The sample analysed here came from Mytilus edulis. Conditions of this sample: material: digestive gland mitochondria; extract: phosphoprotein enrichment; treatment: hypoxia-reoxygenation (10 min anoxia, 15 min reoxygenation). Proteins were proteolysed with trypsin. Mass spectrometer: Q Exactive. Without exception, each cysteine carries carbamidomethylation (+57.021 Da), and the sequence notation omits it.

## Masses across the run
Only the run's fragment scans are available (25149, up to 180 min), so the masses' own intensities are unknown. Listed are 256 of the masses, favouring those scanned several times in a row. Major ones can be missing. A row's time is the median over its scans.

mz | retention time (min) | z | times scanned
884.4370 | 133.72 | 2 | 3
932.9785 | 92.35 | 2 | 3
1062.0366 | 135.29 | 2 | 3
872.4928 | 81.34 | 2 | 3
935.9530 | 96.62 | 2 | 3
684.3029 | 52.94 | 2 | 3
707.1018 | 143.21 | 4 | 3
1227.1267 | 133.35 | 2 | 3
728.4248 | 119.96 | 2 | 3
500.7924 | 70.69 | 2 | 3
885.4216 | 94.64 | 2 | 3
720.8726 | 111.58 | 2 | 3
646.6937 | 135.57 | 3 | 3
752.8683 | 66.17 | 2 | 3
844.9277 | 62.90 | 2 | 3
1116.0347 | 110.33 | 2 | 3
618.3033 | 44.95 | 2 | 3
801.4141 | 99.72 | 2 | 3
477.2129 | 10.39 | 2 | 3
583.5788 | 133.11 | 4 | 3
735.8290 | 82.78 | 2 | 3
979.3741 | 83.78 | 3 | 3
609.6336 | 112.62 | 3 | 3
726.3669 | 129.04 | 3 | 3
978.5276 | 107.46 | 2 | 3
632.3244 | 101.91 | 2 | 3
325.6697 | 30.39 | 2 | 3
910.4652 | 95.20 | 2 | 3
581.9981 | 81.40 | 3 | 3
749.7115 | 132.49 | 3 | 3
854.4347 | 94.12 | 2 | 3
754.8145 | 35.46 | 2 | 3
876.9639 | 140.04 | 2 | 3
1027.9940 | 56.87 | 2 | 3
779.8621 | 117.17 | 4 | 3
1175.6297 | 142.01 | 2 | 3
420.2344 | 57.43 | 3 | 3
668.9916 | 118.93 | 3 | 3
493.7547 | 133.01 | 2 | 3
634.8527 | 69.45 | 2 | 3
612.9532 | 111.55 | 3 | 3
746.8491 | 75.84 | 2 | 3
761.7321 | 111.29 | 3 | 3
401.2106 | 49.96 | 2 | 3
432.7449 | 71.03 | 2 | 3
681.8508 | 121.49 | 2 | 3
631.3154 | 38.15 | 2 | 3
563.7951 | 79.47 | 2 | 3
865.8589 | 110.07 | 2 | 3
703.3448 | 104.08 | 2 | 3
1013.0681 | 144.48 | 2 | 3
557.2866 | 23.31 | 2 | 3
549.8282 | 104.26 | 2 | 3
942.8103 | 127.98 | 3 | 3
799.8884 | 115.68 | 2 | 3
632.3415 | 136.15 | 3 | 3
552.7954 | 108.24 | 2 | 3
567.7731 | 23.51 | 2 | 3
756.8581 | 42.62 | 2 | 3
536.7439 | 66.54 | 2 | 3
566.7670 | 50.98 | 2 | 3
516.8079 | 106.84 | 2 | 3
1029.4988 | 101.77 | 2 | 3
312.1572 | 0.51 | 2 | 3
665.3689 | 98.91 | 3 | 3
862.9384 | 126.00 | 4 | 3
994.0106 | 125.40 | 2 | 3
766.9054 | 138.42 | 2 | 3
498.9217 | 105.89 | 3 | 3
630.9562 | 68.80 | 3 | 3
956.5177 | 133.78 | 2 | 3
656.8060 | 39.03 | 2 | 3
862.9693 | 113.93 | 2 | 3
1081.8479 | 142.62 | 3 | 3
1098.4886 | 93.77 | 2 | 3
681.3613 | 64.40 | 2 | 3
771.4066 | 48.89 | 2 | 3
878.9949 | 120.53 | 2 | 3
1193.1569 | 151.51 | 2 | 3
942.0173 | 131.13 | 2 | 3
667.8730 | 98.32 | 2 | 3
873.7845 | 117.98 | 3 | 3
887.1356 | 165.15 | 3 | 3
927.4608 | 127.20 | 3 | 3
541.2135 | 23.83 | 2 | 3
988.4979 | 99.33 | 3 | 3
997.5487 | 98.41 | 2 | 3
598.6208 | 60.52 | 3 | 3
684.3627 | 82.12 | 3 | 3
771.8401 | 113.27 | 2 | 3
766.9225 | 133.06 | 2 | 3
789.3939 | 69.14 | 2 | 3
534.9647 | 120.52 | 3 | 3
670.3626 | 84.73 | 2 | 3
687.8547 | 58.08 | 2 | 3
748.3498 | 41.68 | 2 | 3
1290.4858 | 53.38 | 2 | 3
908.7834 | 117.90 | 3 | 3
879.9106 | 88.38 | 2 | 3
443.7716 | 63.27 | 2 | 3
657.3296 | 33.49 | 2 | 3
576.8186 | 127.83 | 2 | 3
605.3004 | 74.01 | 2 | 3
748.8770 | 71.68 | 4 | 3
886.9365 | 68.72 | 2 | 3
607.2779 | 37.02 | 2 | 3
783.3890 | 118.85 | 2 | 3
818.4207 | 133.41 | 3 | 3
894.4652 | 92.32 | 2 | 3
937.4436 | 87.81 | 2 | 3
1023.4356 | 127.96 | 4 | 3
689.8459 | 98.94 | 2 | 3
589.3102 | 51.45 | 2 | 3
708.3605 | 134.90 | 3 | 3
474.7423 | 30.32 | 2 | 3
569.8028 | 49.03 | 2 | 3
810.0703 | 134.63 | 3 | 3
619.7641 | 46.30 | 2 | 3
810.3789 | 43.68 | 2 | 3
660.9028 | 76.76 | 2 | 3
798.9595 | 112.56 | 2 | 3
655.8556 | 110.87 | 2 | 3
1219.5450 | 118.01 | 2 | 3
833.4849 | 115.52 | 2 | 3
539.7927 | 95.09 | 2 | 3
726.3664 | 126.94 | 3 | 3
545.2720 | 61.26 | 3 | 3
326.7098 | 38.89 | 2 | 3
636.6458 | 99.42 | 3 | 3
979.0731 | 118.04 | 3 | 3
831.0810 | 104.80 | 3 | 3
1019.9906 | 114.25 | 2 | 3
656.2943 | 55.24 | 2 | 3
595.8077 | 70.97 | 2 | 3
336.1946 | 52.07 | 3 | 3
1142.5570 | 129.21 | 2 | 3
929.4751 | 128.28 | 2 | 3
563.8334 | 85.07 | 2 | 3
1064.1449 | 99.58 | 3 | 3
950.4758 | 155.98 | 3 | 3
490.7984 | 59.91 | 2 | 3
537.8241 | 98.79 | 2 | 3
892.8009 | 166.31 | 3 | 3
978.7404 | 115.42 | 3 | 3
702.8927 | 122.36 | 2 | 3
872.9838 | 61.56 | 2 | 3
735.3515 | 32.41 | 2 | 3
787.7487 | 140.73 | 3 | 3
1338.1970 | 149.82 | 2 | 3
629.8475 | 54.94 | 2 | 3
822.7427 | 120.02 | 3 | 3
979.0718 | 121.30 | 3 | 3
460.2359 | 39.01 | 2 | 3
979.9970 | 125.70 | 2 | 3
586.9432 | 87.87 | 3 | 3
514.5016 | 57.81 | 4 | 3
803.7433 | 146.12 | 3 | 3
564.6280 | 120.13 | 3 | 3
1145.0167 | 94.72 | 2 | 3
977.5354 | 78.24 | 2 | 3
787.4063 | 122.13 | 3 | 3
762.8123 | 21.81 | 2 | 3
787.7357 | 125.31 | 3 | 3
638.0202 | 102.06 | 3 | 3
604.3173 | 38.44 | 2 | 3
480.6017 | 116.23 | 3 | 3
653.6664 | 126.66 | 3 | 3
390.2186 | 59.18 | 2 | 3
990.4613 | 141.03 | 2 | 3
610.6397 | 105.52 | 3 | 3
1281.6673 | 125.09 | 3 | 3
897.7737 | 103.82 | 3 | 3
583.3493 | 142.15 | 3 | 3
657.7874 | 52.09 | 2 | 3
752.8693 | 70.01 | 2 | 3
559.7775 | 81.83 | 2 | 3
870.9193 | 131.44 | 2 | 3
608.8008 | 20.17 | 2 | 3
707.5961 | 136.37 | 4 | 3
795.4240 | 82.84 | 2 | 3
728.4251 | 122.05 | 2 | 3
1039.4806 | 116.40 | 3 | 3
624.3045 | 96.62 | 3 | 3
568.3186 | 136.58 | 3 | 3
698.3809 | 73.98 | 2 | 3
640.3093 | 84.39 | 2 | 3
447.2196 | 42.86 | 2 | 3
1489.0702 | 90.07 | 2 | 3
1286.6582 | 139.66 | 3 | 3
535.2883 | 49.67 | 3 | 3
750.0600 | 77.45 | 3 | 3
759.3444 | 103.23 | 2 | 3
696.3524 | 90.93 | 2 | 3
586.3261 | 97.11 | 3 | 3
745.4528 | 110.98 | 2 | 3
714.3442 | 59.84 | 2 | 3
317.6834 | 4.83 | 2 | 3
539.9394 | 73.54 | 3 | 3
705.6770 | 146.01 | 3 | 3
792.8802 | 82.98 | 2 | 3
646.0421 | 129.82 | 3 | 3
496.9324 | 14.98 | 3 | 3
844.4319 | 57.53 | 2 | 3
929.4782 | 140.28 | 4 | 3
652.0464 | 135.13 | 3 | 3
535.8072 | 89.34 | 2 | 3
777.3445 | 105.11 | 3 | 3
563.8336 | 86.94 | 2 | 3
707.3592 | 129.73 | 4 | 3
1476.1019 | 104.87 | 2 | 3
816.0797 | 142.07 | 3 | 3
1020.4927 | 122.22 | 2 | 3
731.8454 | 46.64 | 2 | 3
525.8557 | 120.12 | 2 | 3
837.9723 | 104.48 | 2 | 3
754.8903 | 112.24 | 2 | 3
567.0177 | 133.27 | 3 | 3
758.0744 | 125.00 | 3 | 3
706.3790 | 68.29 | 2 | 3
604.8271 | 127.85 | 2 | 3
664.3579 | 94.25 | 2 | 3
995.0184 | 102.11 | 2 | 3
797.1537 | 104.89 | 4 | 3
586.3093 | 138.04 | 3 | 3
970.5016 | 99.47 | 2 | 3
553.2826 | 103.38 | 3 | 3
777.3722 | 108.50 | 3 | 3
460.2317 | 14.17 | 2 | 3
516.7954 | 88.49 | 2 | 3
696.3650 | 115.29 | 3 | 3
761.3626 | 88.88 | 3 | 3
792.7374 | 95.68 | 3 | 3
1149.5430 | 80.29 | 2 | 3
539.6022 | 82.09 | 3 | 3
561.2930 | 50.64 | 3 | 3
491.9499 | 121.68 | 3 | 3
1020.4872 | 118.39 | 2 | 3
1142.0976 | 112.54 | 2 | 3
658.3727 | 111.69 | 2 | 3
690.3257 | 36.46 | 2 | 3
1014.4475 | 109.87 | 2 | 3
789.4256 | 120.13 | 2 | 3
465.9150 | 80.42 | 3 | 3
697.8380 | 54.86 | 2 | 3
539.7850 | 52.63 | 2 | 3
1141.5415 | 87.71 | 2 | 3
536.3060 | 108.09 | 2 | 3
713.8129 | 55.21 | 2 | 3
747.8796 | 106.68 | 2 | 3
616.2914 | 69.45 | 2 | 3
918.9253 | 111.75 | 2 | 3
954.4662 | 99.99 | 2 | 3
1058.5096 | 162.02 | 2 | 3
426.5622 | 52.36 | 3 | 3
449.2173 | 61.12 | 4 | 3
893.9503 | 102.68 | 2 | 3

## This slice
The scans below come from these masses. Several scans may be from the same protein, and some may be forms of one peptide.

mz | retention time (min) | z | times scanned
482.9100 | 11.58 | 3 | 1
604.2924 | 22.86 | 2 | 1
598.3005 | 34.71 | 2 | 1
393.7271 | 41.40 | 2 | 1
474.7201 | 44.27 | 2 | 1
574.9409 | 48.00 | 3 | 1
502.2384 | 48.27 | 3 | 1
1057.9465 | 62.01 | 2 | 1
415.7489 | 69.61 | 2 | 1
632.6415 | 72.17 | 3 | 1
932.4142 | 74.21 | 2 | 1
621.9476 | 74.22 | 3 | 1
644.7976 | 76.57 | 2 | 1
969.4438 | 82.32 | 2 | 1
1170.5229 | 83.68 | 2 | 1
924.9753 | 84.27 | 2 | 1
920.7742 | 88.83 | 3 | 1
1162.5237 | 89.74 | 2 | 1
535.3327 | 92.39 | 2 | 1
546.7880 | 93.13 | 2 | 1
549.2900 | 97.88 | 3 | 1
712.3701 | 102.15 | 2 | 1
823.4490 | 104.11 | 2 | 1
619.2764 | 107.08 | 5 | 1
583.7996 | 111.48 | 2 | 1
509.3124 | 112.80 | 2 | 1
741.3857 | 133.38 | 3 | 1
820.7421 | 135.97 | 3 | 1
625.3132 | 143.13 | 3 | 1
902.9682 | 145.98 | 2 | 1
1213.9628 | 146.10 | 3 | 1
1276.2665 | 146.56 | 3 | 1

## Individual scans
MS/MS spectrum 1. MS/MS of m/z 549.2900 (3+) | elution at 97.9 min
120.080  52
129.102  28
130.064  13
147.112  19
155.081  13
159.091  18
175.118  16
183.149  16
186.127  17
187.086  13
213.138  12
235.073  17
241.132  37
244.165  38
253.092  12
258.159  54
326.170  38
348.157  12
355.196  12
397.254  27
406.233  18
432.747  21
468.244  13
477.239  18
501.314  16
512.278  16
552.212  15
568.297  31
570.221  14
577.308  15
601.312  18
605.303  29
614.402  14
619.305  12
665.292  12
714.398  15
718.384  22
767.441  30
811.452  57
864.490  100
Peptide call: TSFSM[Oxidation]LVPGVVDHLK
Conf.: fairly high, 90%
Other possibilities: none found
Source protein: Isochorismatase-like domain-containing protein (MEDL_25977, A0A8S3RR43)
Peaks accounted for:
m/z 147.112: y1
m/z 397.254: y3
m/z 512.278: y4
m/z 767.441: y7
m/z 864.490: y8
m/z 432.747: y8^2
m/z 570.221: b5
m/z 129.102: y1-18
m/z 552.212: b5-18
m/z 619.305: b6-64
m/z 665.292: b6-18
m/z 348.157: internal SM[Oxidation]L
m/z 468.244: internal PGVVD
m/z 605.303: internal PGVVDH
m/z 120.080: imm. F

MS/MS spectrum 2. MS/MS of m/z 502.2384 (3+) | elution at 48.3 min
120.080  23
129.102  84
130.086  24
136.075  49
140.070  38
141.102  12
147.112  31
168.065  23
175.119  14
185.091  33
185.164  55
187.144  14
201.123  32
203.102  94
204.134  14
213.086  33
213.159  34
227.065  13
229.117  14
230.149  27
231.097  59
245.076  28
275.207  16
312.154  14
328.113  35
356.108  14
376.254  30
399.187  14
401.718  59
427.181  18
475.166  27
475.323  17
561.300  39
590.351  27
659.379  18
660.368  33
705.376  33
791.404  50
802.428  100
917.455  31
Peptide call: TEEDIDPDDVTKK
Conf.: high, 99%
Other possibilities: none found
Source protein: DBNL (MEDL_67704, A0A8S3VMV7)
Peaks accounted for:
m/z 147.112: y1
m/z 275.207: y2
m/z 376.254: y3
m/z 475.323: y4
m/z 590.351: y5
m/z 705.376: y6
m/z 802.428: y7
m/z 401.718: y7^2
m/z 917.455: y8
m/z 231.097: b2
m/z 475.166: b4
m/z 129.102: y1-18
m/z 130.086: y1-17
m/z 213.086: b2-18
m/z 203.102: a2
m/z 201.123: internal VT
m/z 227.065: internal ED-18
m/z 229.117: internal DI
m/z 230.149: internal TK
m/z 245.076: internal ED
m/z 328.113: internal DPD
m/z 427.181: internal PDDV

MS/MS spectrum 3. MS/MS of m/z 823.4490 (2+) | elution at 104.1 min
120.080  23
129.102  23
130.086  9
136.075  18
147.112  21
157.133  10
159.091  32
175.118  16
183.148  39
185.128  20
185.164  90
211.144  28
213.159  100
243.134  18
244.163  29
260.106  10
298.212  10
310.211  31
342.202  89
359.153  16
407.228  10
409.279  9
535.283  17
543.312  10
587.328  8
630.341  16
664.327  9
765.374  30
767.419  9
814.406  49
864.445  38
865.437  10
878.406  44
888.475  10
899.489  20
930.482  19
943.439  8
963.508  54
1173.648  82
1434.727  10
Peptide call: VLEMPIVVTEQYPK
Conf.: high, 99%
Other possibilities: none found
Source protein: Isochorismatase-like domain-containing protein (MEDL_25977, A0A8S3RR43)
Peaks accounted for:
m/z 147.112: y1
m/z 244.163: y2
m/z 407.228: y3
m/z 535.283: y4
m/z 664.327: y5
m/z 765.374: y6
m/z 864.445: y7
m/z 963.508: y8
m/z 1173.648: y10
m/z 587.328: y10^2
m/z 213.159: b2
m/z 342.202: b3
m/z 129.102: y1-18
m/z 130.086: y1-17
m/z 185.164: a2
m/z 183.148: internal PI-28
m/z 211.144: internal PI
m/z 243.134: internal LE
m/z 310.211: internal PIV
m/z 359.153: internal TEQ
m/z 409.279: internal PIVV
m/z 136.075: imm. Y

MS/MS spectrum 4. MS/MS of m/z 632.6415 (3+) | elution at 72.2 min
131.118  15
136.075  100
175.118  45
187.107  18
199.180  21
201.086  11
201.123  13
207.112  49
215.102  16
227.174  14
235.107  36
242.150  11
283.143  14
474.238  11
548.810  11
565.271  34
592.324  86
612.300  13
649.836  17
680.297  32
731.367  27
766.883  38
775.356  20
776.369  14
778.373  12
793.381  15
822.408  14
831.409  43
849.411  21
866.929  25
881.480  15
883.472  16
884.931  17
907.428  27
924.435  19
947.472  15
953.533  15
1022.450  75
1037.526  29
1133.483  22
Peptide call: YAEAYDSPTPDRELLR
Conf.: high, 99%
Other possibilities: none found
Source protein: NOX2 (MEDL_15951, A0A8S3R2D1)
Peaks accounted for:
m/z 175.118: y1
m/z 548.810: y9^2
m/z 592.324: y10^2
m/z 649.836: y11^2
m/z 731.367: y12^2
m/z 766.883: y13^2
m/z 831.409: y14^2
m/z 866.929: y15^2
m/z 235.107: b2
m/z 881.480: y7-17
m/z 822.408: y14-18^2
m/z 207.112: a2
m/z 199.180: internal LL-28
m/z 201.086: internal AE
m/z 227.174: internal LL
m/z 136.075: imm. Y

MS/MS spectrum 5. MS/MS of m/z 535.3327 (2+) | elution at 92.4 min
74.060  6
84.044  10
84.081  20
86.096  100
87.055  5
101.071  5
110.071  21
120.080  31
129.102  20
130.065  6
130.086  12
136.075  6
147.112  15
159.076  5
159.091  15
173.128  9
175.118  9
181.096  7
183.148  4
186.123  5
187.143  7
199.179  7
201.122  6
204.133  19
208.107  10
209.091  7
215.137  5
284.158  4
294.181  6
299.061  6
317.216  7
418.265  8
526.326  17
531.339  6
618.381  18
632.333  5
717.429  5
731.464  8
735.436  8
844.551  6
Peptide call: QPLLSLTLGK
Conf.: high, 99%
Other possibilities: none found
Source protein: Nucleoplasmin core domain-containing protein (MEDL_2338, A0A8S3PV22)
Peaks accounted for:
m/z 147.112: y1
m/z 204.133: y2
m/z 317.216: y3
m/z 418.265: y4
m/z 618.381: y6
m/z 731.464: y7
m/z 844.551: y8
m/z 129.102: y1-18
m/z 130.086: y1-17
m/z 186.123: y2-18
m/z 208.107: b2-18
m/z 209.091: b2-17
m/z 735.436: b7-18
m/z 101.071: a1
m/z 526.326: precursor-18^2
m/z 173.128: internal LS-28
m/z 187.143: internal LT-28
m/z 201.122: internal LS
m/z 215.137: internal LT
m/z 74.060: imm. T
m/z 84.044: imm. Q-17
m/z 84.081: imm. K-17
m/z 86.096: imm. L/I

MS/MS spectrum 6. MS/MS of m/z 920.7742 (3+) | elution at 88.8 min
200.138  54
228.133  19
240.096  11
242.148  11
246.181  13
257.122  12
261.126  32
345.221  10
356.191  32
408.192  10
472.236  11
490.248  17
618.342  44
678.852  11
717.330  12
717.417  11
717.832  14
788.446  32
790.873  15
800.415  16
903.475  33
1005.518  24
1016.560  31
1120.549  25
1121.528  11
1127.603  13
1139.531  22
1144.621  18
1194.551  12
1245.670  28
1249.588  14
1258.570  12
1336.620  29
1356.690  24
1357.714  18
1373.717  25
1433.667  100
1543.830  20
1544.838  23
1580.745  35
Peptide call: NLQQCEDNNTGIQTQLDAVKDEVK
Conf.: high, 99%
Other possibilities: none found
Source protein: Uncharacterized protein (MEDL_46492, A0A8S3TJJ4)
Peaks accounted for:
m/z 246.181: y2
m/z 490.248: y4
m/z 618.342: y5
m/z 717.417: y6
m/z 788.446: y7
m/z 903.475: y8
m/z 1016.560: y9
m/z 1144.621: y10
m/z 1245.670: y11
m/z 1373.717: y12
m/z 1543.830: y14
m/z 228.133: b2
m/z 356.191: b3
m/z 472.236: y4-18
m/z 1127.603: y10-17
m/z 1356.690: y12-17
m/z 678.852: y12-17^2
m/z 1194.551: y21-17^2
m/z 1258.570: y22-17^2
m/z 200.138: a2
m/z 242.148: internal LQ
m/z 257.122: internal QQ
m/z 1544.838: y14 isotope

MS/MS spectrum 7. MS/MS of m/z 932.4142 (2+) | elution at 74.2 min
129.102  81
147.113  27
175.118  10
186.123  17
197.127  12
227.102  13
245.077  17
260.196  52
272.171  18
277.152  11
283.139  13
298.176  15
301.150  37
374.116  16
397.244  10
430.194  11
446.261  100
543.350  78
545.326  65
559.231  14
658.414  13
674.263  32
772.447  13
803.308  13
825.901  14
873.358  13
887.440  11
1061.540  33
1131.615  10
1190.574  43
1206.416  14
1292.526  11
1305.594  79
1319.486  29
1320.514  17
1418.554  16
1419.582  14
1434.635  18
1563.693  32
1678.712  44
Peptide call: GKDEEDEECNIVGELK
Conf.: high, 99%
Other possibilities: none found
Source protein: MYOF (MEDL_10205, A0A8S3QE80)
Peaks accounted for:
m/z 147.113: y1
m/z 260.196: y2
m/z 446.261: y4
m/z 545.326: y5
m/z 658.414: y6
m/z 772.447: y7
m/z 1061.540: y9
m/z 1190.574: y10
m/z 1305.594: y11
m/z 1434.635: y12
m/z 1563.693: y13
m/z 1678.712: y14
m/z 186.123: b2
m/z 301.150: b3
m/z 430.194: b4
m/z 559.231: b5
m/z 674.263: b6
m/z 803.308: b7
m/z 1206.416: b10
m/z 1319.486: b11
m/z 1418.554: b12
m/z 129.102: y1-18
m/z 283.139: b3-18
m/z 245.077: internal DE
m/z 374.116: internal DEE

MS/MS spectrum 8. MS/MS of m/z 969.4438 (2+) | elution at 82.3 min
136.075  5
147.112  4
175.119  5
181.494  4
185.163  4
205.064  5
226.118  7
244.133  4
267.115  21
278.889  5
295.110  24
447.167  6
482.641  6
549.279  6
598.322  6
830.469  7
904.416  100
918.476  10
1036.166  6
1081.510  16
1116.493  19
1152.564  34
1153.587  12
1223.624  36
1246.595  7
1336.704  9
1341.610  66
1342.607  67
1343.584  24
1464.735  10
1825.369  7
Peptide call: M[Oxidation]FSTLPQPDPEECTIR isolated at M+1
Conf.: fairly high, 90%
Other possibilities: none found
Source protein: MYOF (MEDL_10205, A0A8S3QE80)
Peaks accounted for:
m/z 175.119: y1
m/z 549.279: y4
m/z 904.416: y7
m/z 1116.493: y9
m/z 1341.610: y11
m/z 295.110: b2
m/z 267.115: a2
m/z 226.118: internal PQ
m/z 1342.607: y11 isotope

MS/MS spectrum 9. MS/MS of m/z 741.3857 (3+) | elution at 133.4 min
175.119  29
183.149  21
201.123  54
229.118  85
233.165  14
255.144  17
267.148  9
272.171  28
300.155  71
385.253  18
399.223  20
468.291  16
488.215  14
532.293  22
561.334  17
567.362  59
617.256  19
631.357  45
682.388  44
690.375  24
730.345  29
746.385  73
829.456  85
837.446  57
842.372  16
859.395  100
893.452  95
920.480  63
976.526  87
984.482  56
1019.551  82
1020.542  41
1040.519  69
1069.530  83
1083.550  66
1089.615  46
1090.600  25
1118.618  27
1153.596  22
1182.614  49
Peptide call: KNPNFEEPILFFDVM[Oxidation]LPR
Conf.: high, 99%
Other possibilities: none found
Source protein: MYOF (MEDL_10205, A0A8S3QE80)
Peaks accounted for:
m/z 175.119: y1
m/z 272.171: y2
m/z 385.253: y3
m/z 532.293: y4
m/z 631.357: y5
m/z 746.385: y6
m/z 893.452: y7
m/z 1040.519: y8
m/z 1153.596: y9
m/z 730.345: b6
m/z 859.395: b7
m/z 1069.530: b9
m/z 1182.614: b10
m/z 255.144: y2-17
m/z 468.291: y4-64
m/z 567.362: y5-64
m/z 682.388: y6-64
m/z 829.456: y7-64
m/z 976.526: y8-64
m/z 842.372: b7-17
m/z 488.215: internal PNFE
m/z 617.256: internal PNFEE

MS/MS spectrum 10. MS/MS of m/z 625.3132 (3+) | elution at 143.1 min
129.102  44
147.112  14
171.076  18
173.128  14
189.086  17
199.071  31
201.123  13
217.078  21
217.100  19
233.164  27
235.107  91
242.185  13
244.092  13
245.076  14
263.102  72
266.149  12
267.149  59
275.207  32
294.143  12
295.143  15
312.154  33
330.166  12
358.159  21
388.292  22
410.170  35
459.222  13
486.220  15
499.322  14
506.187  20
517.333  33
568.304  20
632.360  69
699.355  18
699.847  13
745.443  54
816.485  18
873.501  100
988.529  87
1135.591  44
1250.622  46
Peptide call: ESLFFDFDGAIDELKK
Conf.: high, 99%
Other possibilities: none found
Source protein: VWFA domain-containing protein (MEDL_41568, A0A8S3T3Z8)
Peaks accounted for:
m/z 147.112: y1
m/z 275.207: y2
m/z 388.292: y3
m/z 517.333: y4
m/z 632.360: y5
m/z 745.443: y6
m/z 816.485: y7
m/z 873.501: y8
m/z 988.529: y9
m/z 1135.591: y10
m/z 568.304: y10^2
m/z 1250.622: y11
m/z 699.355: y12^2
m/z 217.078: b2
m/z 330.166: b3
m/z 129.102: y1-18
m/z 499.322: y4-18
m/z 199.071: b2-18
m/z 312.154: b3-18
m/z 459.222: b4-18
m/z 189.086: a2
m/z 173.128: internal SL-28
m/z 201.123: internal SL
m/z 235.107: internal FD-28
m/z 242.185: internal LK
m/z 244.092: internal DGA
m/z 245.076: internal DE
m/z 263.102: internal FD
m/z 267.149: internal FF-28
m/z 295.143: internal FF
m/z 358.159: internal IDE
m/z 410.170: internal FFD

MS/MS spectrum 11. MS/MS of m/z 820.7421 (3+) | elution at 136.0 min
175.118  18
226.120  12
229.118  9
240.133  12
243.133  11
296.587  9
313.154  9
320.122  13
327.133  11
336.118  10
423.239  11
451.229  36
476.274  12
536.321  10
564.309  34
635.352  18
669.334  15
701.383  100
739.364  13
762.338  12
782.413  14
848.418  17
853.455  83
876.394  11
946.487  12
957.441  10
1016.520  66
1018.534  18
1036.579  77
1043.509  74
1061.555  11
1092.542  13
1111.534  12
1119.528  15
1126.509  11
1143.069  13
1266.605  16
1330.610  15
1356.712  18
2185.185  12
Peptide call: ALEHIAFAYLFGDYM[Oxidation]PQSIEK isolated at M+1
Conf.: high, 99%
Other possibilities: none found
Source protein: SEL1 (MEDL_1720, A0A8S3PQL9)
Peaks accounted for:
m/z 476.274: y4
m/z 701.383: y6
m/z 848.418: y7
m/z 1126.509: y9
m/z 1330.610: y11
m/z 451.229: b4
m/z 226.120: b4^2
m/z 564.309: b5
m/z 635.352: b6
m/z 782.413: b7
m/z 853.455: b8
m/z 1016.520: b9
m/z 1092.542: b19^2
m/z 1119.528: y10-64
m/z 1266.605: y11-64
m/z 536.321: a5
m/z 243.133: internal LE
m/z 320.122: internal FGD
m/z 336.118: internal GDY

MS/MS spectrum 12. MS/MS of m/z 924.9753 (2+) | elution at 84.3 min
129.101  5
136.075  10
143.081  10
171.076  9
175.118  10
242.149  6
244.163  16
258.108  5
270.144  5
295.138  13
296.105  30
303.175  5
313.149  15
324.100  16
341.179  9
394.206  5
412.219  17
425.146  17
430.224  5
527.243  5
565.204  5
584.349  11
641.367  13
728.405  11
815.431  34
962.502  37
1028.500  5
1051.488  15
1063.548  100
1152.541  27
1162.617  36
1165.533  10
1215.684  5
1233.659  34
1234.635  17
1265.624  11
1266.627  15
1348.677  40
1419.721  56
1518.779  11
Peptide call: AASTVADAVTFSSGPAIQR
Conf.: high, 99%
Other possibilities: none found
Source protein: SEL1 (MEDL_1720, A0A8S3PQL9)
Peaks accounted for:
m/z 175.118: y1
m/z 303.175: y2
m/z 584.349: y5
m/z 641.367: y6
m/z 728.405: y7
m/z 815.431: y8
m/z 962.502: y9
m/z 1063.548: y10
m/z 1162.617: y11
m/z 1233.659: y12
m/z 1348.677: y13
m/z 1419.721: y14
m/z 1518.779: y15
m/z 143.081: b2
m/z 430.224: b5
m/z 313.149: b4-18
m/z 412.219: b5-18
m/z 242.149: internal IQ
m/z 258.108: internal ADA

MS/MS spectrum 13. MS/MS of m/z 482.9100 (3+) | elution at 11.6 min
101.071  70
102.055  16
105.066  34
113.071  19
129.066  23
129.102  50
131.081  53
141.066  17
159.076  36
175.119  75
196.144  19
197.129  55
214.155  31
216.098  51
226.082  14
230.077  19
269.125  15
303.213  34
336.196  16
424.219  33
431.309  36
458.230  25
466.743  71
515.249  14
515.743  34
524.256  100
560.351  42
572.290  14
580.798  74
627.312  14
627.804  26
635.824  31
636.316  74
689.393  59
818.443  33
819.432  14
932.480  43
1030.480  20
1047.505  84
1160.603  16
Peptide call: ASQIDNEEEKKR
Conf.: high, 99%
Other possibilities: none found
Source protein: DBNL (MEDL_67704, A0A8S3VMV7)
Peaks accounted for:
m/z 175.119: y1
m/z 303.213: y2
m/z 431.309: y3
m/z 560.351: y4
m/z 689.393: y5
m/z 818.443: y6
m/z 932.480: y7
m/z 466.743: y7^2
m/z 1047.505: y8
m/z 524.256: y8^2
m/z 580.798: y9^2
m/z 159.076: b2
m/z 515.249: b5
m/z 336.196: y5-18^2
m/z 458.230: y7-17^2
m/z 1030.480: y8-17
m/z 515.743: y8-17^2
m/z 572.290: y9-17^2
m/z 635.824: y10-18^2
m/z 636.316: y10-17^2
m/z 141.066: b2-18
m/z 269.125: b3-18
m/z 627.804: b11-18^2
m/z 131.081: a2
m/z 216.098: internal SQ
m/z 230.077: internal DN
m/z 101.071: imm. Q
m/z 102.055: imm. E

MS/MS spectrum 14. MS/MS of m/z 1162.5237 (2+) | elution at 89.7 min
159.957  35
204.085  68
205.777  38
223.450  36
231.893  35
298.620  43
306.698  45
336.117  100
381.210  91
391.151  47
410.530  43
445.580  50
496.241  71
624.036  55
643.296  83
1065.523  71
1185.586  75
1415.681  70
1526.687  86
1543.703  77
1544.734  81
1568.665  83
Peptide call: YGDMADKQETAQTEIFDYAK
Conf.: fairly high, 90%
Other possibilities: none found
Source protein: VWFA domain-containing protein (MEDL_41568, A0A8S3T3Z8)
Peaks accounted for:
m/z 381.210: y3
m/z 496.241: y4
m/z 1185.586: y10
m/z 1415.681: y12
m/z 1543.703: y13
m/z 336.117: b3
m/z 1568.665: b14
m/z 1526.687: y13-17

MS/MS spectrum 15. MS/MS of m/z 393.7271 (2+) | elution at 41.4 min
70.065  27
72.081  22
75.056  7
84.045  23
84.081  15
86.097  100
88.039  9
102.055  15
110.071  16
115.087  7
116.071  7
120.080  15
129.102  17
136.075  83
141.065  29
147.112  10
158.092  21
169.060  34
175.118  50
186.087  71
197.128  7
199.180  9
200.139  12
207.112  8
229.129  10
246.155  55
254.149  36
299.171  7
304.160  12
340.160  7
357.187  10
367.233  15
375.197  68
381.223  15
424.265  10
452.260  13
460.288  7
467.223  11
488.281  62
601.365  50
Peptide call: ANLNNLK
Conf.: very low, 25%
Other possibilities: QGIINNK (very low, 20%); anything else (low, 55%)
Fragments explained for the first candidate:
m/z 147.112: y1
m/z 488.281: y4
m/z 601.365: y5
m/z 186.087: b2
m/z 299.171: b3
m/z 129.102: y1-18
m/z 169.060: b2-17
m/z 158.092: a2
m/z 84.081: imm. K-17
m/z 86.097: imm. L/I

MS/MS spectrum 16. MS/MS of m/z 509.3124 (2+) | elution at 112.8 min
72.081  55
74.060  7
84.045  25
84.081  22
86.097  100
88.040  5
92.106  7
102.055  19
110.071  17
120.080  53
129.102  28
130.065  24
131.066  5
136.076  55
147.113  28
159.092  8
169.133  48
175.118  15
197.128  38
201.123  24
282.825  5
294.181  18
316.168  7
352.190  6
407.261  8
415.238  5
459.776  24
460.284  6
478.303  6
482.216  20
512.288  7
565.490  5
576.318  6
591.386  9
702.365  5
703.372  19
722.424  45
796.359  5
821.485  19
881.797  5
Peptide call: VPVMLALFK
Conf.: high, 99%
Other possibilities: none found
Source protein: SEL1 (MEDL_1720, A0A8S3PQL9)
Peaks accounted for:
m/z 147.113: y1
m/z 294.181: y2
m/z 407.261: y3
m/z 478.303: y4
m/z 591.386: y5
m/z 722.424: y6
m/z 821.485: y7
m/z 459.776: y8^2
m/z 197.128: b2
m/z 129.102: y1-18
m/z 169.133: a2
m/z 316.168: internal MLA
m/z 415.238: internal VMLA
m/z 512.288: internal PVMLA
m/z 72.081: imm. V
m/z 84.081: imm. K-17
m/z 86.097: imm. L/I
m/z 120.080: imm. F

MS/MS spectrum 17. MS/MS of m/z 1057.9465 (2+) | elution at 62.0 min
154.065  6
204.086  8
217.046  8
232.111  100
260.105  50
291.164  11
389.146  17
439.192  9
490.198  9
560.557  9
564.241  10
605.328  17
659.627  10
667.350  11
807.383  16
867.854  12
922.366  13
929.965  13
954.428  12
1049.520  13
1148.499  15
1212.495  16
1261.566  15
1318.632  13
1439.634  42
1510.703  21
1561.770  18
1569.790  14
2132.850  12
Peptide call: CVETGEGGLEEM[Oxidation]SDSLNGSK
Conf.: fairly high, 90%
Other possibilities: none found
Source protein: DBNL (MEDL_67704, A0A8S3VMV7)
Peaks accounted for:
m/z 291.164: y3
m/z 605.328: y6
m/z 807.383: y8
m/z 954.428: y9
m/z 1212.495: y11
m/z 1439.634: y14
m/z 260.105: b2
m/z 389.146: b3
m/z 490.198: b4
m/z 1148.499: y11-64
m/z 232.111: a2

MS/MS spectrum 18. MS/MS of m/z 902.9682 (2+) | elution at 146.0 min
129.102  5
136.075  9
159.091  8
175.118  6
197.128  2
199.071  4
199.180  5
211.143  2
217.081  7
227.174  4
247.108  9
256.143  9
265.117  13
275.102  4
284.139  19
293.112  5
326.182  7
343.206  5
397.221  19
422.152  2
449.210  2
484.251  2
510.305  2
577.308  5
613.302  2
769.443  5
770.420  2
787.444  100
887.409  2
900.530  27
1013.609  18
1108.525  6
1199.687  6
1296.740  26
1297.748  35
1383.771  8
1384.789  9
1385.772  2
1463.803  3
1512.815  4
Peptide call: EYESPWLIPISFPAR
Conf.: high, 99%
Other possibilities: none found
Source protein: Sodium/calcium exchanger membrane region domain-containing protein (MEDL_5942, A0A8S3Q3W5)
Peaks accounted for:
m/z 175.118: y1
m/z 343.206: y3
m/z 577.308: y5
m/z 787.444: y7
m/z 900.530: y8
m/z 1013.609: y9
m/z 1199.687: y10
m/z 1296.740: y11
m/z 1383.771: y12
m/z 1512.815: y13
m/z 293.112: b2
m/z 422.152: b3
m/z 326.182: y3-17
m/z 770.420: y7-17
m/z 275.102: b2-18
m/z 265.117: a2
m/z 199.071: internal ES-18
m/z 199.180: internal LI-28
m/z 211.143: internal IP
m/z 217.081: internal ES
m/z 227.174: internal LI
m/z 256.143: internal PW-28
m/z 284.139: internal PW
m/z 397.221: internal PWL
m/z 484.251: internal SPWL
m/z 510.305: internal PWLI
m/z 136.075: imm. Y
m/z 159.091: imm. W
m/z 1297.748: y11 isotope

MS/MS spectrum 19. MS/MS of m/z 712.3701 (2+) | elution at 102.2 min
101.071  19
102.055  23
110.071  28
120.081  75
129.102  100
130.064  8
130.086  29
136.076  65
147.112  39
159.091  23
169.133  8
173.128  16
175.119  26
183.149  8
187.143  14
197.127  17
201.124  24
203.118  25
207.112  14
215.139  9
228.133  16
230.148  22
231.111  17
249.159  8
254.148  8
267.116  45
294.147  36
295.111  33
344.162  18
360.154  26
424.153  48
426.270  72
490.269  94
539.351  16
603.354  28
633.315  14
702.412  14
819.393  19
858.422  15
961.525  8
Peptide call: M[Oxidation]FELNAVLPVM[Oxidation]K
Conf.: high, 99%
Other possibilities: none found
Source protein: MYOF (MEDL_10205, A0A8S3QE80)
Peaks accounted for:
m/z 147.112: y1
m/z 294.147: y2
m/z 490.269: y4
m/z 603.354: y5
m/z 295.111: b2
m/z 424.153: b3
m/z 129.102: y1-18
m/z 130.086: y1-17
m/z 230.148: y2-64
m/z 426.270: y4-64
m/z 539.351: y5-64
m/z 231.111: b2-64
m/z 360.154: b3-64
m/z 267.116: a2
m/z 344.162: internal PVM[Oxidation]
m/z 102.055: imm. E
m/z 120.081: imm. F

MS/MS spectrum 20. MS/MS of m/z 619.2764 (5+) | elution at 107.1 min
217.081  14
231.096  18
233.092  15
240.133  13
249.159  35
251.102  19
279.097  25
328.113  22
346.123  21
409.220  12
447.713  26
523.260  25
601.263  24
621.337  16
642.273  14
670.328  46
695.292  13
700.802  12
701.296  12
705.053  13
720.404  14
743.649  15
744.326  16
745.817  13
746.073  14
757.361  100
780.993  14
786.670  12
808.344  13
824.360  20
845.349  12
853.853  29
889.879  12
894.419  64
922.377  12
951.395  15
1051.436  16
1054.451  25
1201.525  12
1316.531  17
Peptide call: IYDTELEKAEGHGDFADFCHSFNFSR
Conf.: high, 99%
Other possibilities: none found
Source protein: MYOF (MEDL_10205, A0A8S3QE80)
Peaks accounted for:
m/z 409.220: y3
m/z 523.260: y4
m/z 670.328: y5
m/z 757.361: y6
m/z 894.419: y7
m/z 447.713: y7^2
m/z 1054.451: y8
m/z 1201.525: y9
m/z 601.263: y9^2
m/z 1316.531: y10
m/z 853.853: y14^2
m/z 922.377: y15^2
m/z 743.649: y19^3
m/z 786.670: y20^3
m/z 824.360: y21^3
m/z 808.344: b21^3
m/z 249.159: a2
m/z 217.081: internal DT
m/z 231.096: internal TE
m/z 251.102: internal YD-28
m/z 279.097: internal YD
m/z 328.113: internal DTE-18
m/z 346.123: internal DTE

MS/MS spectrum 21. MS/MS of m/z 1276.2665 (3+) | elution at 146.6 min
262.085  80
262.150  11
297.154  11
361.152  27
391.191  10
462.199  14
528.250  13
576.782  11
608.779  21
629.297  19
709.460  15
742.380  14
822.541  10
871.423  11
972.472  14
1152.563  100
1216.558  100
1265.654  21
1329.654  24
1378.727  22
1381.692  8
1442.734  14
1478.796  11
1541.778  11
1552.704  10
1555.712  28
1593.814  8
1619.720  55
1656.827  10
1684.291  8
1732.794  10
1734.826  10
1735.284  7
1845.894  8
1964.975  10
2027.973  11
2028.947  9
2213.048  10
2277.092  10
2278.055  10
Peptide call: NM[Oxidation]VTSLDDGDFAGLVTFGENADVLLPM[Oxidation]TEITHESR
Conf.: fairly high, 90%
Other possibilities: none found
Source protein: VWFA domain-containing protein (MEDL_41568, A0A8S3T3Z8)
Peaks accounted for:
m/z 262.150: y2
m/z 391.191: y3
m/z 528.250: y4
m/z 629.297: y5
m/z 742.380: y6
m/z 871.423: y7
m/z 972.472: y8
m/z 1216.558: y10
m/z 608.779: y10^2
m/z 1442.734: y12
m/z 1656.827: y14
m/z 2027.973: y18
m/z 262.085: b2
m/z 361.152: b3
m/z 462.199: b4
m/z 1152.563: y10-64
m/z 576.782: y10-64^2
m/z 1378.727: y12-64
m/z 297.154: b3-64

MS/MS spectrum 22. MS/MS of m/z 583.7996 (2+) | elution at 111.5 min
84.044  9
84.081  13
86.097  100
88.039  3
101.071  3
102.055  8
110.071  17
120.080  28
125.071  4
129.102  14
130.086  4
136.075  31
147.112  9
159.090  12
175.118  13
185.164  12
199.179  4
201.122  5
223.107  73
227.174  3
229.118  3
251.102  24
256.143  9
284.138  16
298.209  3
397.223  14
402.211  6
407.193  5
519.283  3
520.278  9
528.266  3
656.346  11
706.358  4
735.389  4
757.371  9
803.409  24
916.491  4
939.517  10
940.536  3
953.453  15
Peptide call: SYLPWLMEK
Conf.: high, 99%
Other possibilities: none found
Source protein: DAO (MEDL_40358, A0A8S3T6B5)
Peaks accounted for:
m/z 147.112: y1
m/z 407.193: y3
m/z 520.278: y4
m/z 706.358: y5
m/z 803.409: y6
m/z 402.211: y6^2
m/z 916.491: y7
m/z 251.102: b2
m/z 129.102: y1-18
m/z 130.086: y1-17
m/z 223.107: a2
m/z 256.143: internal PW-28
m/z 284.138: internal PW
m/z 397.223: internal LPW
m/z 528.266: internal PWLM
m/z 84.044: imm. E-18
m/z 84.081: imm. K-17
m/z 86.097: imm. L/I
m/z 102.055: imm. E
m/z 136.075: imm. Y
m/z 159.090: imm. W

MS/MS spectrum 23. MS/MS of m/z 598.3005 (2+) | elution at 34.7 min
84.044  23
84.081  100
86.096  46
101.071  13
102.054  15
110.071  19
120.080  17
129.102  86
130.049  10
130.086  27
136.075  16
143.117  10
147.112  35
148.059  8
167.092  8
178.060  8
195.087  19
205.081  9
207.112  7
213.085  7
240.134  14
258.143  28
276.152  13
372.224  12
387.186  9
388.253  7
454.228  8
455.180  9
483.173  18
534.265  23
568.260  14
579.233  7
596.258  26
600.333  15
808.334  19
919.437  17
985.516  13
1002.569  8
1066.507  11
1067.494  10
Peptide call: CANHLPDIQK
Conf.: fairly high, 90%
Other possibilities: none found
Source protein: DBNL (MEDL_67704, A0A8S3VMV7)
Peaks accounted for:
m/z 147.112: y1
m/z 388.253: y3
m/z 600.333: y5
m/z 483.173: b4
m/z 596.258: b5
m/z 808.334: b7
m/z 129.102: y1-18
m/z 130.086: y1-17
m/z 258.143: y2-17
m/z 579.233: b5-17
m/z 455.180: a4
m/z 568.260: a5
m/z 454.228: internal PDIQ
m/z 84.044: imm. Q-17
m/z 84.081: imm. K-17
m/z 86.096: imm. L/I
m/z 101.071: imm. Q
m/z 110.071: imm. H

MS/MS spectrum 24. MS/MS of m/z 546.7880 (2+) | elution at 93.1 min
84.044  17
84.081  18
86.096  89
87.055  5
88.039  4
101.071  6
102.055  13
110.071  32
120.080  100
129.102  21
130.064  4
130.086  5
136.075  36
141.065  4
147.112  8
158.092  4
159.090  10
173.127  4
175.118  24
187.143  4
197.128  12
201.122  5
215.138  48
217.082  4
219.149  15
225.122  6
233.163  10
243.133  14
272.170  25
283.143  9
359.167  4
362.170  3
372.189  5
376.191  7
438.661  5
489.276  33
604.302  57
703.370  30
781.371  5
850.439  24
Peptide call: ELFVDLSNR
Conf.: high, 99%
Other possibilities: none found
Source protein: SEL1 (MEDL_1720, A0A8S3PQL9)
Peaks accounted for:
m/z 175.118: y1
m/z 376.191: y3
m/z 703.370: y6
m/z 850.439: y7
m/z 243.133: b2
m/z 604.302: b5
m/z 158.092: y1-17
m/z 359.167: y3-17
m/z 225.122: b2-18
m/z 372.189: b3-18
m/z 102.055: a1
m/z 215.138: a2
m/z 173.127: internal LS-28
m/z 201.122: internal LS
m/z 362.170: internal FVD
m/z 84.044: imm. E-18
m/z 86.096: imm. L/I
m/z 87.055: imm. N
m/z 88.039: imm. D
m/z 120.080: imm. F

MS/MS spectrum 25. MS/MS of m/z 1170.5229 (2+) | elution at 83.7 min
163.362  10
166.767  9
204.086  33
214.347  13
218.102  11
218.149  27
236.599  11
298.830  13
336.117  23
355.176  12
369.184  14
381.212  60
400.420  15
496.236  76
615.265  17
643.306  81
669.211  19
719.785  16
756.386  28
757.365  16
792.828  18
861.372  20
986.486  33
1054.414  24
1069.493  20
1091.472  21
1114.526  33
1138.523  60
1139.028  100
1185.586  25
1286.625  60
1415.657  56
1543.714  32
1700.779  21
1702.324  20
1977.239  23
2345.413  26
Relative to scan 14, this peptide measures about 16.00 Da heavier. The peaks in common include scan 14's b3, y3, y4, y10, y12 and y13.
Peptide call: YGDM[Oxidation]ADKQETAQTEIFDYAK
Conf.: high, 99%
Other possibilities: none found
Source protein: VWFA domain-containing protein (MEDL_41568, A0A8S3T3Z8)
Peaks accounted for:
m/z 218.149: y2
m/z 381.212: y3
m/z 496.236: y4
m/z 643.306: y5
m/z 756.386: y6
m/z 986.486: y8
m/z 1114.526: y9
m/z 1185.586: y10
m/z 1286.625: y11
m/z 1415.657: y12
m/z 1543.714: y13
m/z 336.117: b3
m/z 669.211: b6
m/z 1054.414: b9
m/z 792.828: b14^2
m/z 861.372: b8-64
m/z 719.785: b13-17^2
m/z 1138.523: precursor-64^2
m/z 1139.028: precursor-64^2 isotope

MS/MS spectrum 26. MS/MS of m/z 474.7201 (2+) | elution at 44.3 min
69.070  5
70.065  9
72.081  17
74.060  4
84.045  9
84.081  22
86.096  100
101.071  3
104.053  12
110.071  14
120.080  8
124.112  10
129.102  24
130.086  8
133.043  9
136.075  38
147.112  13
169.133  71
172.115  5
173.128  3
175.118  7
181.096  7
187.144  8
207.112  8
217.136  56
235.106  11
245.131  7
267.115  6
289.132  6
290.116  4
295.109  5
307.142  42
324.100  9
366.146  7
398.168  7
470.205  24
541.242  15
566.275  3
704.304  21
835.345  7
Peptide call: IMYAYCK
Conf.: high, 99%
Other possibilities: none found
Source protein: DBNL (MEDL_67704, A0A8S3VMV7)
Peaks accounted for:
m/z 147.112: y1
m/z 307.142: y2
m/z 470.205: y3
m/z 541.242: y4
m/z 704.304: y5
m/z 835.345: y6
m/z 245.131: b2
m/z 129.102: y1-18
m/z 130.086: y1-17
m/z 289.132: y2-18
m/z 290.116: y2-17
m/z 217.136: a2
m/z 207.112: internal YA-28
m/z 235.106: internal YA
m/z 267.115: internal MY-28
m/z 295.109: internal MY
m/z 324.100: internal YC
m/z 366.146: internal MYA
m/z 398.168: internal YAY
m/z 84.081: imm. K-17
m/z 86.096: imm. L/I
m/z 104.053: imm. M
m/z 133.043: imm. C(cam)
m/z 136.075: imm. Y

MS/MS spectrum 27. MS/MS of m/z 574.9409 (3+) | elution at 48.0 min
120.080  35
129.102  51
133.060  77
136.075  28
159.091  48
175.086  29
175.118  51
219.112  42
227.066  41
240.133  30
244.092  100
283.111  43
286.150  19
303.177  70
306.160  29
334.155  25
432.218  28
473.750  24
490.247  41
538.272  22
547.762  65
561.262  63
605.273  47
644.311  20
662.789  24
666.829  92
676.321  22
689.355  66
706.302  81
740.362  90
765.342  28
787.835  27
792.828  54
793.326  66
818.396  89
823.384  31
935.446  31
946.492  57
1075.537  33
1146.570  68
Peptide call: DQFWAEKEKEEQR
Conf.: high, 99%
Other possibilities: none found
Source protein: DBNL (MEDL_67704, A0A8S3VMV7)
Peaks accounted for:
m/z 175.118: y1
m/z 303.177: y2
m/z 432.218: y3
m/z 561.262: y4
m/z 689.355: y5
m/z 818.396: y6
m/z 946.492: y7
m/z 473.750: y7^2
m/z 1075.537: y8
m/z 538.272: y8^2
m/z 1146.570: y9
m/z 666.829: y10^2
m/z 740.362: y11^2
m/z 244.092: b2
m/z 286.150: y2-17
m/z 227.066: b2-17
m/z 306.160: internal FW-28
m/z 334.155: internal FW
m/z 120.080: imm. F
m/z 159.091: imm. W

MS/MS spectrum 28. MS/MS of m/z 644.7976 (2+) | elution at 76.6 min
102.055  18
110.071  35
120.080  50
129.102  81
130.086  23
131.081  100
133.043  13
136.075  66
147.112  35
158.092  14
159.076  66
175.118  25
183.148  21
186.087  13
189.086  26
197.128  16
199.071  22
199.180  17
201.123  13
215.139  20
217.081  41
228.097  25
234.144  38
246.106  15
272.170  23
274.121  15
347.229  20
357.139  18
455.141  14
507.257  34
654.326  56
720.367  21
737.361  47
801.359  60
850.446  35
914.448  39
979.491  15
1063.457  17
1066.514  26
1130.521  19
Peptide call: SASEIM[Oxidation]FCLSK
Conf.: high, 99%
Other possibilities: none found
Source protein: VWFA domain-containing protein (MEDL_41568, A0A8S3T3Z8)
Peaks accounted for:
m/z 147.112: y1
m/z 234.144: y2
m/z 347.229: y3
m/z 507.257: y4
m/z 654.326: y5
m/z 801.359: y6
m/z 914.448: y7
m/z 1130.521: y9
m/z 159.076: b2
m/z 246.106: b3
m/z 129.102: y1-18
m/z 130.086: y1-17
m/z 737.361: y6-64
m/z 850.446: y7-64
m/z 979.491: y8-64
m/z 1066.514: y9-64
m/z 228.097: b3-18
m/z 357.139: b4-18
m/z 131.081: a2
m/z 189.086: internal SE-28
m/z 199.071: internal SE-18
m/z 201.123: internal LS
m/z 217.081: internal SE
m/z 274.121: internal CL
m/z 455.141: internal M[Oxidation]FC
m/z 102.055: imm. E
m/z 120.080: imm. F
m/z 133.043: imm. C(cam)

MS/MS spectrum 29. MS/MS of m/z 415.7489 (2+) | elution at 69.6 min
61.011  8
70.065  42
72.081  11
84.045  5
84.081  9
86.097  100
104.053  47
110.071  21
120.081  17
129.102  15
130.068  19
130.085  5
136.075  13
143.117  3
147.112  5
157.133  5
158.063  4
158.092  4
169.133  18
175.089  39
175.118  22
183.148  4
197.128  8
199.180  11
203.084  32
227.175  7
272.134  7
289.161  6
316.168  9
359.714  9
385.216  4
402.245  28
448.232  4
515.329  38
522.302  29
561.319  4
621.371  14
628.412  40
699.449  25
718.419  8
Peptide call: MALLLNR
Conf.: high, 99%
Other possibilities: none found
Source protein: LMBRD1 (MEDL_8687, A0A8S3QA04)
Peaks accounted for:
m/z 175.118: y1
m/z 289.161: y2
m/z 402.245: y3
m/z 515.329: y4
m/z 628.412: y5
m/z 699.449: y6
m/z 203.084: b2
m/z 316.168: b3
m/z 158.092: y1-17
m/z 272.134: y2-17
m/z 385.216: y3-17
m/z 175.089: a2
m/z 199.180: internal LL-28
m/z 227.175: internal LL
m/z 86.097: imm. L/I
m/z 104.053: imm. M

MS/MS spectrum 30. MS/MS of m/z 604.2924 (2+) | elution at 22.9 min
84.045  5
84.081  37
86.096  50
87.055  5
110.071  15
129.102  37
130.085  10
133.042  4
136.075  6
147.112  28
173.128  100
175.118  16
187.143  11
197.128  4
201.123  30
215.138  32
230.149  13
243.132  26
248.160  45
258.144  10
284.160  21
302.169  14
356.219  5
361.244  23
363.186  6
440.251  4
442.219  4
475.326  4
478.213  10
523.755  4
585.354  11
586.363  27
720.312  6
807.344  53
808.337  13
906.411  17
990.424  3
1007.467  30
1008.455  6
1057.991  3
Peptide call: SLTVSNQDSEK
Conf.: high, 99%
Other possibilities: none found
Source protein: PLEK (MEDL_41192, A0A8S3T9R9)
Peaks accounted for:
m/z 147.112: y1
m/z 363.186: y3
m/z 478.213: y4
m/z 720.312: y6
m/z 807.344: y7
m/z 906.411: y8
m/z 1007.467: y9
m/z 201.123: b2
m/z 302.169: b3
m/z 129.102: y1-18
m/z 130.085: y1-17
m/z 258.144: y2-18
m/z 990.424: y9-17
m/z 284.160: b3-18
m/z 173.128: a2
m/z 187.143: internal LT-28
m/z 197.128: internal LT-18
m/z 215.138: internal LT
m/z 84.045: imm. E-18
m/z 84.081: imm. K-17
m/z 86.096: imm. L/I
m/z 87.055: imm. N

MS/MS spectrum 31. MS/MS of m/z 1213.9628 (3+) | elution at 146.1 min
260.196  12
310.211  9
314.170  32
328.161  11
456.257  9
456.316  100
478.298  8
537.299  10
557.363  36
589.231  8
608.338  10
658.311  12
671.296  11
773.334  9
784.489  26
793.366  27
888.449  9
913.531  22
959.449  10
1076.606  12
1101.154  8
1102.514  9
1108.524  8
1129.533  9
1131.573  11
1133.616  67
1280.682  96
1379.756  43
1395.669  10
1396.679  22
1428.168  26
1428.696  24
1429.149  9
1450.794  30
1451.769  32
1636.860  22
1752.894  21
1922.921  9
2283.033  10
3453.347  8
Peptide call: EALLQAYNEVVSDKNNVDWAVFGYEVQTPVLK isolated at M+1
Conf.: fairly high, 85%
Other possibilities: anything else (very low, 15%)
Source protein: DBNL (MEDL_67704, A0A8S3VMV7)
Peaks accounted for:
m/z 260.196: y2
m/z 456.316: y4
m/z 557.363: y5
m/z 784.489: y7
m/z 913.531: y8
m/z 1133.616: y10
m/z 1280.682: y11
m/z 1379.756: y12
m/z 1450.794: y13
m/z 1636.860: y14
m/z 314.170: b3
m/z 1131.573: b10
m/z 1428.168: b25^2
m/z 537.299: b5-18
m/z 608.338: b6-18
m/z 310.211: internal PVL
m/z 328.161: internal NNV
m/z 456.257: internal KNNV

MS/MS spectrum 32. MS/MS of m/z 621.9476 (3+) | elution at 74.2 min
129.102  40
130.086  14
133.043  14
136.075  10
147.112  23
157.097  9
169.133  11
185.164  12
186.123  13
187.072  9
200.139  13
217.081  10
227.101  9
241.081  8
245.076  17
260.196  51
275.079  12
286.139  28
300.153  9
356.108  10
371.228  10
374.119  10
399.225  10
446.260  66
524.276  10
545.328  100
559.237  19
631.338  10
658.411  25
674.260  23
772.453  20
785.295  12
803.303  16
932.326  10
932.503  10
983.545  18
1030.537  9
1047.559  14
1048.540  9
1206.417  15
Same neutral mass as scan 7, in a different charge state and at about the same time. The peaks in common include scan 7's b7, b10, y1, y2, y4, y5, y6 and y7.
Peptide call: GKDEEDEECNIVGELK
Conf.: high, 99%
Other possibilities: none found
Source protein: MYOF (MEDL_10205, A0A8S3QE80)
Peaks accounted for:
m/z 147.112: y1
m/z 260.196: y2
m/z 446.260: y4
m/z 545.328: y5
m/z 658.411: y6
m/z 772.453: y7
m/z 186.123: b2
m/z 559.237: b5
m/z 674.260: b6
m/z 803.303: b7
m/z 1206.417: b10
m/z 129.102: y1-18
m/z 130.086: y1-17
m/z 371.228: y3-18
m/z 785.295: b7-18
m/z 157.097: internal VG
m/z 187.072: internal GE
m/z 217.081: internal DE-28
m/z 245.076: internal DE
m/z 275.079: internal CN
m/z 286.139: internal VGE
m/z 300.153: internal GEL
m/z 356.108: internal DEE-18
m/z 374.119: internal DEE
m/z 399.225: internal IVGE
m/z 133.043: imm. C(cam)

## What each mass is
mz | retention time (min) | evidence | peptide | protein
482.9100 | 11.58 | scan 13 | ASQIDNEEEKKR | DBNL (A0A8S3VMV7)
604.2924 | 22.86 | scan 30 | SLTVSNQDSEK | PLEK (A0A8S3T9R9)
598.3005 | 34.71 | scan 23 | CANHLPDIQK | DBNL (A0A8S3VMV7)
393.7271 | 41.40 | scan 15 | ANLNNLK (only a guess) | -
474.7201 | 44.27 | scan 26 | IMYAYCK | DBNL (A0A8S3VMV7)
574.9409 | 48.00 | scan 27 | DQFWAEKEKEEQR | DBNL (A0A8S3VMV7)
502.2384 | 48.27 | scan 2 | TEEDIDPDDVTKK | DBNL (A0A8S3VMV7)
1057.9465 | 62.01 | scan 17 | CVETGEGGLEEM[Oxidation]SDSLNGSK | DBNL (A0A8S3VMV7)
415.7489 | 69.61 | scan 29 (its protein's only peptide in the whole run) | MALLLNR | LMBRD1 (A0A8S3QA04) (rests on one peptide)
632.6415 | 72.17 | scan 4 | YAEAYDSPTPDRELLR | NOX2 (A0A8S3R2D1)
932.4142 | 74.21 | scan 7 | GKDEEDEECNIVGELK | MYOF (A0A8S3QE80)
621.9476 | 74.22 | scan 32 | GKDEEDEECNIVGELK | MYOF (A0A8S3QE80)
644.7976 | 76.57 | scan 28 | SASEIM[Oxidation]FCLSK | VWFA domain-containing protein (A0A8S3T3Z8)
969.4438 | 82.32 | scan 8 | M[Oxidation]FSTLPQPDPEECTIR isolated at M+1 | MYOF (A0A8S3QE80)
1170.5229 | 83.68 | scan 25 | YGDM[Oxidation]ADKQETAQTEIFDYAK | VWFA domain-containing protein (A0A8S3T3Z8)
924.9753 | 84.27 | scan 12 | AASTVADAVTFSSGPAIQR | SEL1 (A0A8S3PQL9)
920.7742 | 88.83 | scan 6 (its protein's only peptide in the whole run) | NLQQCEDNNTGIQTQLDAVKDEVK | Uncharacterized protein (A0A8S3TJJ4) (rests on one peptide)
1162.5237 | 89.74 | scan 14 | YGDMADKQETAQTEIFDYAK | VWFA domain-containing protein (A0A8S3T3Z8)
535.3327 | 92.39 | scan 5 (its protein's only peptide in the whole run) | QPLLSLTLGK | Nucleoplasmin core domain-containing protein (A0A8S3PV22) (rests on one peptide)
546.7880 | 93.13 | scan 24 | ELFVDLSNR | SEL1 (A0A8S3PQL9)
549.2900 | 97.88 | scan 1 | TSFSM[Oxidation]LVPGVVDHLK | Isochorismatase-like domain-containing protein (A0A8S3RR43)
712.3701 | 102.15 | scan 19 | M[Oxidation]FELNAVLPVM[Oxidation]K | MYOF (A0A8S3QE80)
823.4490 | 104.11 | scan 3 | VLEMPIVVTEQYPK | Isochorismatase-like domain-containing protein (A0A8S3RR43)
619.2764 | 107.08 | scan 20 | IYDTELEKAEGHGDFADFCHSFNFSR | MYOF (A0A8S3QE80)
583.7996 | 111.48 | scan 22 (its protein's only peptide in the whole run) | SYLPWLMEK | DAO (A0A8S3T6B5) (rests on one peptide)
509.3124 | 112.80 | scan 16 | VPVMLALFK | SEL1 (A0A8S3PQL9)
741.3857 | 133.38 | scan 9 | KNPNFEEPILFFDVM[Oxidation]LPR | MYOF (A0A8S3QE80)
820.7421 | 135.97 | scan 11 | ALEHIAFAYLFGDYM[Oxidation]PQSIEK isolated at M+1 | SEL1 (A0A8S3PQL9)
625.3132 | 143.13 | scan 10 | ESLFFDFDGAIDELKK | VWFA domain-containing protein (A0A8S3T3Z8)
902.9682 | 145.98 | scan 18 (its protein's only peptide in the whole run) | EYESPWLIPISFPAR | Sodium/calcium exchanger membrane region domain-containing protein (A0A8S3Q3W5) (rests on one peptide)
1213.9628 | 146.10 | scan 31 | EALLQAYNEVVSDKNNVDWAVFGYEVQTPVLK isolated at M+1 | DBNL (A0A8S3VMV7)
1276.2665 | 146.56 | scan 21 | NM[Oxidation]VTSLDDGDFAGLVTFGENADVLLPM[Oxidation]TEITHESR | VWFA domain-containing protein (A0A8S3T3Z8)

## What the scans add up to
- Scans 1 and 3: 2 peptides of Isochorismatase-like domain-containing protein (MEDL_25977, A0A8S3RR43). These scans cover residues 7-20 and 40-54 of its 162 residues.
- Scans 2, 13, 17, 23, 26, 27 and 31: 7 peptides of DBNL (MEDL_67704, A0A8S3VMV7). These scans cover residues 10-68, 130-139, 152-164, 209-221 and 255-266 of its 548 residues.
- Scans 7, 8, 9, 19, 20 and 32: 5 peptides of MYOF (MEDL_10205, A0A8S3QE80). These scans cover residues 1276-1293, 1437-1478, 1498-1513 and 1541-1552 of its 2019 residues.
- Scans 10, 14, 21, 25 and 28: 4 peptides of VWFA domain-containing protein (MEDL_41568, A0A8S3T3Z8). These scans cover residues 254-288, 388-398, 589-608 and 695-710 of its 717 residues.
- Scans 11, 12, 16 and 24: 4 peptides of SEL1 (MEDL_1720, A0A8S3PQL9). These scans cover residues 737-757, 760-768, 837-855 and 1220-1228 of its 1284 residues.